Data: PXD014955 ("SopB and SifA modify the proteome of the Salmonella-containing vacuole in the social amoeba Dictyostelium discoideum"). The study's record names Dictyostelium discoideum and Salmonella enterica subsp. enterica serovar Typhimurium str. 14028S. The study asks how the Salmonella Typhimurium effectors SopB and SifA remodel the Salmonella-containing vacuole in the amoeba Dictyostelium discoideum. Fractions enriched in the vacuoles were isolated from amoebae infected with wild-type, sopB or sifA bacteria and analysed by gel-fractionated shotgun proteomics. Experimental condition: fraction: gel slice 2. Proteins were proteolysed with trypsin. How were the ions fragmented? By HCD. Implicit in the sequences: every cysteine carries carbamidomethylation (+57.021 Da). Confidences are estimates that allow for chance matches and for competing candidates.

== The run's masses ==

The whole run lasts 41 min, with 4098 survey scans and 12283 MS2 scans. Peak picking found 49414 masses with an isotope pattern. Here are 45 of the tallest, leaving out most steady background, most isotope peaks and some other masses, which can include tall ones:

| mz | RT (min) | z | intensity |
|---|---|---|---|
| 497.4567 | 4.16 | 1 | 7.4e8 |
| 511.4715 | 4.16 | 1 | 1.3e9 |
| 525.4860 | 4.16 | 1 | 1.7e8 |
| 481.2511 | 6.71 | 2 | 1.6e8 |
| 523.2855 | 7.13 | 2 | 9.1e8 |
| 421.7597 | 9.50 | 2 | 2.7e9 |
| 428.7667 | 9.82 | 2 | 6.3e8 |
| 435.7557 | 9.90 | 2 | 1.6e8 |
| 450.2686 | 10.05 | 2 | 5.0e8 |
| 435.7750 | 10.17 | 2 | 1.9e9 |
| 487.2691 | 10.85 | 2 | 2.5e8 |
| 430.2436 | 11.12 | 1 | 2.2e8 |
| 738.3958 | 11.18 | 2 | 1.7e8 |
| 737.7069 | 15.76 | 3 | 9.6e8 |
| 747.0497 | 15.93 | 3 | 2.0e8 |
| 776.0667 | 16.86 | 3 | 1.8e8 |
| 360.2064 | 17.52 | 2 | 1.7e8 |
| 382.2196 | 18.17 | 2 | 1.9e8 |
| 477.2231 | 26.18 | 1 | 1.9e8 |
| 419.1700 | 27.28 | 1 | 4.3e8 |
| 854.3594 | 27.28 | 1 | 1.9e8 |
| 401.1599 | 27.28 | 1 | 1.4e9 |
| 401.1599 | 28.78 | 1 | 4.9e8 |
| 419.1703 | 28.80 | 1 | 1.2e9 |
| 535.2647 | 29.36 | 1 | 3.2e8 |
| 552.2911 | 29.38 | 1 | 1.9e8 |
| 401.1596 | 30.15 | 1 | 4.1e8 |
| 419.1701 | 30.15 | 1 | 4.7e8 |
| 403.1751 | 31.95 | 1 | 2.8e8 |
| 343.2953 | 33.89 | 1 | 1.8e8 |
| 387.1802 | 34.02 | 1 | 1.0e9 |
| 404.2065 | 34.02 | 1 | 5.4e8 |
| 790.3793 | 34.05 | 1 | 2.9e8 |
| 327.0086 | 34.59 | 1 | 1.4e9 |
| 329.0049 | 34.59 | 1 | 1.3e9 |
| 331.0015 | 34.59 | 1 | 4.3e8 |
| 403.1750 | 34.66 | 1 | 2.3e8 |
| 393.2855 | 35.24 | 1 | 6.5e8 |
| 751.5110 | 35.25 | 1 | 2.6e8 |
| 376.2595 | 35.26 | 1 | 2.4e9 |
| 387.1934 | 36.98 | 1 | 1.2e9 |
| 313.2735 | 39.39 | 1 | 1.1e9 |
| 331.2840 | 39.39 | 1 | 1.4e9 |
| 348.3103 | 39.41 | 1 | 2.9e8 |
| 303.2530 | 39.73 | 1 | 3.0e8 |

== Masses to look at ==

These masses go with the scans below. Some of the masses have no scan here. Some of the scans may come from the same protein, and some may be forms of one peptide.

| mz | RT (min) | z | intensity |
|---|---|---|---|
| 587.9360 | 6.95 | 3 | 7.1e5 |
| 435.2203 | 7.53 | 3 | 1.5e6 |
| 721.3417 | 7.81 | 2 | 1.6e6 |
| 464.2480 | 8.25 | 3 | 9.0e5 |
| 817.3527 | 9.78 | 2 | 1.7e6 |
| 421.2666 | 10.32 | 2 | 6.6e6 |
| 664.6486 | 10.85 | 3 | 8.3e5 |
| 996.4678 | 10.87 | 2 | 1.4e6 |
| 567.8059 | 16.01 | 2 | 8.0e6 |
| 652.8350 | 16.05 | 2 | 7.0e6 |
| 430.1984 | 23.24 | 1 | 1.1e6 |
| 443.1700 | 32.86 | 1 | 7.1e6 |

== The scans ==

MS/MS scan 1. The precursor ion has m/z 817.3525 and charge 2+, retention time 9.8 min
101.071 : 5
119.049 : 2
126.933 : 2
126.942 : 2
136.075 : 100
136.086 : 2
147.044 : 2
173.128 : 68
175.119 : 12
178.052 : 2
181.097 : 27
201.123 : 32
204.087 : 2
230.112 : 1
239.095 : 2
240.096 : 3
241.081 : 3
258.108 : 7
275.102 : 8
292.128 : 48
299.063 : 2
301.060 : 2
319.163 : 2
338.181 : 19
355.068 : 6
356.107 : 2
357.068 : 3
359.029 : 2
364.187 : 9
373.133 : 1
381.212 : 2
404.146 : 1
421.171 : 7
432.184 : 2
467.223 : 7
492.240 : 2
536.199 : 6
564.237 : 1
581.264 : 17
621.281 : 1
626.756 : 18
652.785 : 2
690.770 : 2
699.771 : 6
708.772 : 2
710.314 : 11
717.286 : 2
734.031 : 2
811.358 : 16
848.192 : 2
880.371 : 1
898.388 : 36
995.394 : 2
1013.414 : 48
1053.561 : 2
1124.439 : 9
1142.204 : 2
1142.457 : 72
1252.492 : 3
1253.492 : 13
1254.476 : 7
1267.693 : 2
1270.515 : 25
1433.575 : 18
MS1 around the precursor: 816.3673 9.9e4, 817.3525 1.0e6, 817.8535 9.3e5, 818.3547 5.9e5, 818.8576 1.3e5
Assignment: SIYQEDSTENEYR
Probability: 99%
Protein: Poly [ADP-ribose] polymerase (DDB_G0289141, Q54HY5)
Identified fragments: 175.119 is y1+ | 338.181 is y2+ | 467.223 is y3+ | 581.264 is y4+ | 710.314 is y5+ | 811.358 is y6+ | 898.388 is y7+ | 1013.414 is y8+ | 1142.457 is y9+ | 1270.515 is y10+ | 1433.575 is y11+ | 717.286 is y11++ | 201.123 is b2+ | 364.187 is b3+ | 492.240 is b4+ | 621.281 is b5+ | 564.237 is y4-NH3+ | 880.371 is y7-H2O+ | 995.394 is y8-H2O+ | 1124.439 is y9-H2O+ | 1252.492 is y10-H2O+ | 1253.492 is y10-NH3+ | 626.756 is y10-H2O++ | 708.772 is y11-NH3++ | 173.128 is a2+ | 230.112 is QE-CO internal | 240.096 is QE-H2O internal | 258.108 is QE internal | 292.128 is YQ internal | 373.133 is QED internal | 421.171 is YQE internal | 536.199 is YQED internal | 101.071 is imm(Q) | 136.075 is imm(Y)

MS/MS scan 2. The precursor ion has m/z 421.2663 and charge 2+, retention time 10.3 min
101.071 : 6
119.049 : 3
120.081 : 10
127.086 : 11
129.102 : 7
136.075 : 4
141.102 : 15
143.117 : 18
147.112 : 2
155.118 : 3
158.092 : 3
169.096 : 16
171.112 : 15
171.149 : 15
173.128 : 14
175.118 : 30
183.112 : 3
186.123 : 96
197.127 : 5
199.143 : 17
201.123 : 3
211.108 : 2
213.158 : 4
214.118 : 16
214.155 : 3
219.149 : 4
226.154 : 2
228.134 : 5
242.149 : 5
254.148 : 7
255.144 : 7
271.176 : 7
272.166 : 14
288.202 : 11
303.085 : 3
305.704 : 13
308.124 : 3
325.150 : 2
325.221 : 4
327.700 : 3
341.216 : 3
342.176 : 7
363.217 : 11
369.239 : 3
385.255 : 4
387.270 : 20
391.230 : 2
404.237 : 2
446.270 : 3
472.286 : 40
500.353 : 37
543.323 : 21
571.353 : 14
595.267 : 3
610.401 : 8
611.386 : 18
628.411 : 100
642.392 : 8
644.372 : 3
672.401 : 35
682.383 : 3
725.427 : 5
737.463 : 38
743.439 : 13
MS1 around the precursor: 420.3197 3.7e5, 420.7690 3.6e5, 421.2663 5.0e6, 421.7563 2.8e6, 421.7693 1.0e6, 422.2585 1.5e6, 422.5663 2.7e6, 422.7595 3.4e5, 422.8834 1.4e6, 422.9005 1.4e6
Assignment: NVQIVLR
Probability: 99%
Protein: Poly [ADP-ribose] polymerase (DDB_G0289141, Q54HY5)
Identified fragments: 175.118 is y1+ | 288.202 is y2+ | 387.270 is y3+ | 500.353 is y4+ | 628.411 is y5+ | 214.118 is b2+ | 342.176 is b3+ | 158.092 is y1-NH3+ | 271.176 is y2-NH3+ | 611.386 is y5-NH3+ | 325.150 is b3-NH3+ | 186.123 is a2+ | 213.158 is IV internal | 214.155 is QI-CO internal | 228.134 is VQ internal | 242.149 is QI internal | 341.216 is VQI internal | 101.071 is imm(Q)
Probably mixed in: VATVSLPR (2+, m/z 421.76): 171.112 is b2+ | 385.255 is y3+ | 472.286 is y4+ | 571.353 is y5+ | 672.401 is y6+ | 743.439 is y7+

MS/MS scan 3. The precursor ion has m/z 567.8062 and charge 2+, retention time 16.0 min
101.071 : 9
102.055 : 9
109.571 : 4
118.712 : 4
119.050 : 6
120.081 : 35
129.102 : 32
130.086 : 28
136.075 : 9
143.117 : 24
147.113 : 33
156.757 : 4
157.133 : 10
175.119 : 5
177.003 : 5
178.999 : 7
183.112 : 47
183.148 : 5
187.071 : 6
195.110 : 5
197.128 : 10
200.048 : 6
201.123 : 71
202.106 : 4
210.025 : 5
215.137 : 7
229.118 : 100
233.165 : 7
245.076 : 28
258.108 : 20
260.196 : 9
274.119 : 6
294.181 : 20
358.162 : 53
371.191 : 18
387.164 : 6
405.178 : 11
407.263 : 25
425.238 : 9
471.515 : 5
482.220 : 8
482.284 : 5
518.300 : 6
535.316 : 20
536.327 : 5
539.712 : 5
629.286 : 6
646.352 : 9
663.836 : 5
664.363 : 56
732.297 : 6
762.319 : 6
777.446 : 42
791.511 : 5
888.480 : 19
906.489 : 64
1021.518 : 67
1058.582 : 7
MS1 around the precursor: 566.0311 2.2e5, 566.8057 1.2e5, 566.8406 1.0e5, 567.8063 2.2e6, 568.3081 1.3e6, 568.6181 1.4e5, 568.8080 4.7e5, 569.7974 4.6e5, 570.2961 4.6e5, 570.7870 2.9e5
Assignment: LDEIEQFIK
Probability: 99%
Protein: Poly [ADP-ribose] polymerase (DDB_G0289141, Q54HY5)
Identified fragments: 147.113 is y1+ | 260.196 is y2+ | 407.263 is y3+ | 535.316 is y4+ | 664.363 is y5+ | 777.446 is y6+ | 906.489 is y7+ | 1021.518 is y8+ | 229.118 is b2+ | 358.162 is b3+ | 129.102 is y1-H2O+ | 130.086 is y1-NH3+ | 518.300 is y4-NH3+ | 646.352 is y5-H2O+ | 888.480 is y7-H2O+ | 201.123 is a2+ | 245.076 is DE internal | 258.108 is EQ internal | 371.191 is IEQ internal | 387.164 is EQF-H2O internal | 405.178 is EQF internal | 101.071 is imm(Q) | 102.055 is imm(E) | 120.081 is imm(F)

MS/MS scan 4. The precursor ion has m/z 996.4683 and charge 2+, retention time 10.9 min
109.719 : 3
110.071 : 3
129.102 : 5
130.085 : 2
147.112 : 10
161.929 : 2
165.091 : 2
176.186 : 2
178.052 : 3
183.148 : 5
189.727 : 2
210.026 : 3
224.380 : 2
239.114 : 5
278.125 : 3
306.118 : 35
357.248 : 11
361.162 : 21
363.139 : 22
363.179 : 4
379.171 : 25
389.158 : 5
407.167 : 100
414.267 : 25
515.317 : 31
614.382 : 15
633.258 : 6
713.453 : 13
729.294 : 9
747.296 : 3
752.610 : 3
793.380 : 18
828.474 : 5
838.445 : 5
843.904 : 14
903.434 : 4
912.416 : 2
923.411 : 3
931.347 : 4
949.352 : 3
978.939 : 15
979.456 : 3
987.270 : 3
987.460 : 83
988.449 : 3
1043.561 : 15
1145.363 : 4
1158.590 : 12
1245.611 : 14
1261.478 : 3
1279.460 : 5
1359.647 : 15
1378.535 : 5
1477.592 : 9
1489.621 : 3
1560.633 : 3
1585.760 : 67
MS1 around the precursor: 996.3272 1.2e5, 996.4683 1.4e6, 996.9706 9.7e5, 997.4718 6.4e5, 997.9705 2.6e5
Assignment: [Gln->pyro-Glu]-QGHTPENSDSQDVVTGPIK
Probability: 99%
Protein: Poly [ADP-ribose] polymerase (DDB_G0289141, Q54HY5)
Identified fragments: 147.112 is y1+ | 357.248 is y3+ | 414.267 is y4+ | 515.317 is y5+ | 614.382 is y6+ | 713.453 is y7+ | 828.474 is y8+ | 1043.561 is y10+ | 1158.590 is y11+ | 1245.611 is y12+ | 1359.647 is y13+ | 1585.760 is y15+ | 793.380 is y15++ | 843.904 is y16++ | 912.416 is y17++ | 306.118 is b3+ | 407.167 is b4+ | 633.258 is b6+ | 747.296 is b7+ | 949.352 is b9+ | 1279.460 is b12+ | 1378.535 is b13+ | 1477.592 is b14+ | 923.411 is b18++ | 129.102 is y1-H2O+ | 130.085 is y1-NH3+ | 903.434 is y17-H2O++ | 389.158 is b4-H2O+ | 729.294 is b7-H2O+ | 931.347 is b9-H2O+ | 1261.478 is b12-H2O+ | 1560.633 is b15-H2O+ | 278.125 is a3+ | 379.171 is a4+ | 987.460 is precursor-H2O++ | 239.114 is HT internal | 110.071 is imm(H)

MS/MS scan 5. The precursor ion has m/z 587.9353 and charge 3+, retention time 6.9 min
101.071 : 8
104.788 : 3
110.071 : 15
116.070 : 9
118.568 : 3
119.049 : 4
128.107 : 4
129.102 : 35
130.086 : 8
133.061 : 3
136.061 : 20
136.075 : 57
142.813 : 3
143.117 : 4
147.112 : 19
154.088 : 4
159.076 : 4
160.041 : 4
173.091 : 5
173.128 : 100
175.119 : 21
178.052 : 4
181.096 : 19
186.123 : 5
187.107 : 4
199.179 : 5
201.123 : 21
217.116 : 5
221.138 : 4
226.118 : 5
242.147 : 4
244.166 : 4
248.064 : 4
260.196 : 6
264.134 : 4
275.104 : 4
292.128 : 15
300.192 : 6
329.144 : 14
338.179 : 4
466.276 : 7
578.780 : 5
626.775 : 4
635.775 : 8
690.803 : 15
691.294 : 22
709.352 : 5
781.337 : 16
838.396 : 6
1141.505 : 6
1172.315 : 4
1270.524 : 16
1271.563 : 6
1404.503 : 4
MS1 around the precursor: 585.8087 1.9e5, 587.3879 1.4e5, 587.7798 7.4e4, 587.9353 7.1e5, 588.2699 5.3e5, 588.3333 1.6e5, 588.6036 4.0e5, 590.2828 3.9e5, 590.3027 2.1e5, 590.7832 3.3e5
Against scan 1, this peptide measures about 128.09 Da heavier. Recurring here: scan 1's b2+. Shifted by that mass, divided by the ion's charge: scan 1's y2+ to 466.276 (y3+ here), y4+ to 709.352 (y5+ here), y5+ to 838.396 (y6+ here), y8+ to 1141.505 (y9+ here), y11++ to 781.337 (y12++ here).
Assignment: SIYQEDSTENEYRK
Probability: 99%
Protein: Poly [ADP-ribose] polymerase (DDB_G0289141, Q54HY5)
Identified fragments: 147.112 is y1+ | 466.276 is y3+ | 709.352 is y5+ | 838.396 is y6+ | 1141.505 is y9+ | 635.775 is y10++ | 781.337 is y12++ | 201.123 is b2+ | 129.102 is y1-H2O+ | 130.086 is y1-NH3+ | 626.775 is y10-H2O++ | 690.803 is y11-H2O++ | 691.294 is y11-NH3++ | 173.128 is a2+ | 264.134 is YQ-CO internal | 292.128 is YQ internal | 101.071 is imm(Q) | 136.075 is imm(Y)

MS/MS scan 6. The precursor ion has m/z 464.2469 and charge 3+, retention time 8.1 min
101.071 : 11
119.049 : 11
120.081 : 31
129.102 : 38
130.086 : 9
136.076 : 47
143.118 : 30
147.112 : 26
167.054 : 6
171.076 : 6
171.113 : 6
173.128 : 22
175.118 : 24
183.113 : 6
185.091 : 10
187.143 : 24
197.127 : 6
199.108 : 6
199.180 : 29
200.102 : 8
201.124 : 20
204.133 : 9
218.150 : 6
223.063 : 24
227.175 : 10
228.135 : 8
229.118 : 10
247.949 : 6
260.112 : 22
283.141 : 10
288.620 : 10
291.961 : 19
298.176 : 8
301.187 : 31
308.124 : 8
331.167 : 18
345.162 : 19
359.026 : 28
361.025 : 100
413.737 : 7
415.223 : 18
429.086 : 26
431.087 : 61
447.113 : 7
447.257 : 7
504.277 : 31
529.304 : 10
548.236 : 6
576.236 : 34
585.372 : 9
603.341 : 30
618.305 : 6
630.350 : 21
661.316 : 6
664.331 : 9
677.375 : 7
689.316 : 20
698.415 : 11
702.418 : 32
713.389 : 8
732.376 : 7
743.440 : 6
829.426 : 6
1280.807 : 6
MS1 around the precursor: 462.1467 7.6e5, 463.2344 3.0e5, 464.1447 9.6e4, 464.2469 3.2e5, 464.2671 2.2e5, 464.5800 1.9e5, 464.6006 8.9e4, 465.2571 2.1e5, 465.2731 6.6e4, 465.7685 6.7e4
Assignment: [Formyl]-HCHLIVVGTQAK
Probability: 70%
Protein: Poly [ADP-ribose] polymerase (DDB_G0289141, Q54HY5), if the peptide is right
Identified fragments: 147.112 is y1+ | 218.150 is y2+ | 447.257 is y4+ | 504.277 is y5+ | 603.341 is y6+ | 702.418 is y7+ | 576.236 is b4+ | 288.620 is b4++ | 689.316 is b5+ | 345.162 is b5++ | 129.102 is y1-H2O+ | 130.086 is y1-NH3+ | 201.124 is y2-NH3+ | 548.236 is a4+ | 101.071 is imm(Q)

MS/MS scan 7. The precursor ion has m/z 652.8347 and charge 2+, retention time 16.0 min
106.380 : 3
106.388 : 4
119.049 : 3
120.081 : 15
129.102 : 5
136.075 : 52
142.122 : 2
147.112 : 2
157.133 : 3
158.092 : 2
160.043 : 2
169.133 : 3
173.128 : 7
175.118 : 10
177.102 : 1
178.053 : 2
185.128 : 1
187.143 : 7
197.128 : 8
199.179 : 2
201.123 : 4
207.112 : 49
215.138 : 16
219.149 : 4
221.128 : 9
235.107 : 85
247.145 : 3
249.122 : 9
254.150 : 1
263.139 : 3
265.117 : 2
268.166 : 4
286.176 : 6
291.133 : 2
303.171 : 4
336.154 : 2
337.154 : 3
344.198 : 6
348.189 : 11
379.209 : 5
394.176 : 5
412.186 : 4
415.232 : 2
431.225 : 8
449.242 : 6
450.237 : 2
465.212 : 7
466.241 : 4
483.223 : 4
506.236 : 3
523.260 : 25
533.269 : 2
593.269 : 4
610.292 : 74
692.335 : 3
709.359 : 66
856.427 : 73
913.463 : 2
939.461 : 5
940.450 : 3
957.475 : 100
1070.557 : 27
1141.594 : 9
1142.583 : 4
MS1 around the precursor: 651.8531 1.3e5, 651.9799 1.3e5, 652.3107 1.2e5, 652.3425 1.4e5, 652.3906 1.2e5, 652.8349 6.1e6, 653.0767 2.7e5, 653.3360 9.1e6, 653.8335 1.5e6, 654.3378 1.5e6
Assignment: YAITFVSGSGFR
Probability: 99%
Protein: Poly [ADP-ribose] polymerase (DDB_G0289141, Q54HY5)
Identified fragments: 175.118 is y1+ | 379.209 is y3+ | 466.241 is y4+ | 523.260 is y5+ | 610.292 is y6+ | 709.359 is y7+ | 856.427 is y8+ | 957.475 is y9+ | 1070.557 is y10+ | 1141.594 is y11+ | 235.107 is b2+ | 348.189 is b3+ | 449.242 is b4+ | 158.092 is y1-NH3+ | 506.236 is y5-NH3+ | 593.269 is y6-NH3+ | 692.335 is y7-NH3+ | 939.461 is y9-H2O+ | 940.450 is y9-NH3+ | 431.225 is b4-H2O+ | 207.112 is a2+ | 157.133 is AI-CO internal | 185.128 is AI internal | 187.143 is IT-CO internal | 197.128 is IT-H2O internal | 215.138 is IT internal | 219.149 is FV-CO internal | 221.128 is TF-CO internal | 247.145 is FV internal | 249.122 is TF internal | 268.166 is AIT-H2O internal | 286.176 is AIT internal | 120.081 is imm(F) | 136.075 is imm(Y)

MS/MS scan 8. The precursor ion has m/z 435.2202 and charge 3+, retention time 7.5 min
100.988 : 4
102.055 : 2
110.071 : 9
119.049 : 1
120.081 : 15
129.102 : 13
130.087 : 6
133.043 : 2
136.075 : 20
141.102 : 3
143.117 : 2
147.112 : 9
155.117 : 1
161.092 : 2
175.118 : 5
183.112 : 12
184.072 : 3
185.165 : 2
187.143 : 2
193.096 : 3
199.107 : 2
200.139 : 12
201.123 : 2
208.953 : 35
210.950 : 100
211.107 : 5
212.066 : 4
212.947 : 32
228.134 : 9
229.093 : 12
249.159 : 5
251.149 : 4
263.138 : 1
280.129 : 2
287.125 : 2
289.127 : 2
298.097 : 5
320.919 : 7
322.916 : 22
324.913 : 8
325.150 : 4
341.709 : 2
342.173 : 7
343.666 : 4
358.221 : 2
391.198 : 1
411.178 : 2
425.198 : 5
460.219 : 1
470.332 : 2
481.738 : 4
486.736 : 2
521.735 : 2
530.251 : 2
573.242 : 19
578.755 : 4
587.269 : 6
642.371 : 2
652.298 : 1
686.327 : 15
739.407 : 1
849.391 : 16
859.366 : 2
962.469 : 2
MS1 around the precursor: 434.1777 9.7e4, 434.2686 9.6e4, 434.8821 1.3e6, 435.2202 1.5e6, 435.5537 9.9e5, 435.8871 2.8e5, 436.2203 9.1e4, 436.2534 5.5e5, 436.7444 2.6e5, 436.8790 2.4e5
Assignment: LNNLYLHCEK
Probability: 99%
Protein: Poly [ADP-ribose] polymerase (DDB_G0289141, Q54HY5)
Identified fragments: 147.112 is y1+ | 573.242 is y4+ | 287.125 is y4++ | 686.327 is y5+ | 343.666 is y5++ | 849.391 is y6+ | 425.198 is y6++ | 962.469 is y7+ | 481.738 is y7++ | 228.134 is b2+ | 342.173 is b3+ | 129.102 is y1-H2O+ | 130.087 is y1-NH3+ | 530.251 is y8-NH3++ | 587.269 is y9-NH3++ | 211.107 is b2-NH3+ | 325.150 is b3-NH3+ | 200.139 is a2+ | 391.198 is NLY internal | 411.178 is LHC internal | 102.055 is imm(E) | 110.071 is imm(H) | 133.043 is imm(C(cam)) | 136.075 is imm(Y)

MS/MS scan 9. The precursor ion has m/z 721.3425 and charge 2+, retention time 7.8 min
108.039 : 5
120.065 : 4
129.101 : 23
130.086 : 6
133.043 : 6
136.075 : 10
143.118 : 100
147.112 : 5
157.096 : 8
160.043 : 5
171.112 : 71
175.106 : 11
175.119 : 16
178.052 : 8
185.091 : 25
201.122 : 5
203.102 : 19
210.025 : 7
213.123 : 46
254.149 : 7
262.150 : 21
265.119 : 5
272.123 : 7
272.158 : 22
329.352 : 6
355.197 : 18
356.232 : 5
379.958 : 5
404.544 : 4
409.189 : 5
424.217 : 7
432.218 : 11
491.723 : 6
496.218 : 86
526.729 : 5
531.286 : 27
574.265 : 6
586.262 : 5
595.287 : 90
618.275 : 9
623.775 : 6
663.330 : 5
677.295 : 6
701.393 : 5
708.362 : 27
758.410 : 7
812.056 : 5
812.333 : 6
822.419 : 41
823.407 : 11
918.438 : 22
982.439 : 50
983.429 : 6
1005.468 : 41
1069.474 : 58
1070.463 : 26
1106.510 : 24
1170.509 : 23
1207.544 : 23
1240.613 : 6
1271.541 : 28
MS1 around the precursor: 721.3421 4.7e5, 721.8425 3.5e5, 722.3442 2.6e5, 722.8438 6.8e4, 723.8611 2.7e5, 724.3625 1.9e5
Assignment: AVTTSCNIVSM[Oxidation]SR
Probability: 99%
Protein: Poly [ADP-ribose] polymerase (DDB_G0289141, Q54HY5)
Identified fragments: 175.119 is y1+ | 262.150 is y2+ | 409.189 is y3+ | 496.218 is y4+ | 595.287 is y5+ | 708.362 is y6+ | 822.419 is y7+ | 982.439 is y8+ | 491.723 is y8++ | 1069.474 is y9+ | 1170.509 is y10+ | 171.112 is b2+ | 272.158 is b3+ | 432.218 is y4-CH4SO+ | 531.286 is y5-CH4SO+ | 758.410 is y7-CH4SO+ | 918.438 is y8-CH4SO+ | 526.729 is y9-NH3++ | 254.149 is b3-H2O+ | 355.197 is b4-H2O+ | 143.118 is a2+ | 175.106 is TT-CO internal | 185.091 is TT-H2O internal | 201.122 is VT internal | 203.102 is TT internal | 133.043 is imm(C(cam))

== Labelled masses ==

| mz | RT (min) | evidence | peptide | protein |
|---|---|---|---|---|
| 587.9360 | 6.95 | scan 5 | SIYQEDSTENEYRK | Poly [ADP-ribose] polymerase (Q54HY5) |
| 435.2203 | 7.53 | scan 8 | LNNLYLHCEK | Poly [ADP-ribose] polymerase (Q54HY5) |
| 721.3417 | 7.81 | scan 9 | AVTTSCNIVSM[Oxidation]SR | Poly [ADP-ribose] polymerase (Q54HY5) |
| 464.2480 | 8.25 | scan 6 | [Formyl]-HCHLIVVGTQAK (uncertain) | Poly [ADP-ribose] polymerase (Q54HY5), if the peptide is right |
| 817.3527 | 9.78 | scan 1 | SIYQEDSTENEYR | Poly [ADP-ribose] polymerase (Q54HY5) |
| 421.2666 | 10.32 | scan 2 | NVQIVLR | Poly [ADP-ribose] polymerase (Q54HY5) |
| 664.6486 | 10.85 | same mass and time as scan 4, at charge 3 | [Gln->pyro-Glu]-QGHTPENSDSQDVVTGPIK | Poly [ADP-ribose] polymerase (Q54HY5) |
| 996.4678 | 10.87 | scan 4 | [Gln->pyro-Glu]-QGHTPENSDSQDVVTGPIK | Poly [ADP-ribose] polymerase (Q54HY5) |
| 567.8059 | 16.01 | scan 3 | LDEIEQFIK | Poly [ADP-ribose] polymerase (Q54HY5) |
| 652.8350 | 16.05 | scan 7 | YAITFVSGSGFR | Poly [ADP-ribose] polymerase (Q54HY5) |
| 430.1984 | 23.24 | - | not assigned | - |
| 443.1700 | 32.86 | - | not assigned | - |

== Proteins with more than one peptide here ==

- Scans 1, 2, 3, 4, 5, 7, 8 and 9: 8 peptides of Poly [ADP-ribose] polymerase (DDB_G0289141, Q54HY5). These scans cover residues 779-792, 803-812, 911-919, 932-950, 985-997 and 1133-1151 of its 1803 residues. Scan 6 may belong here too.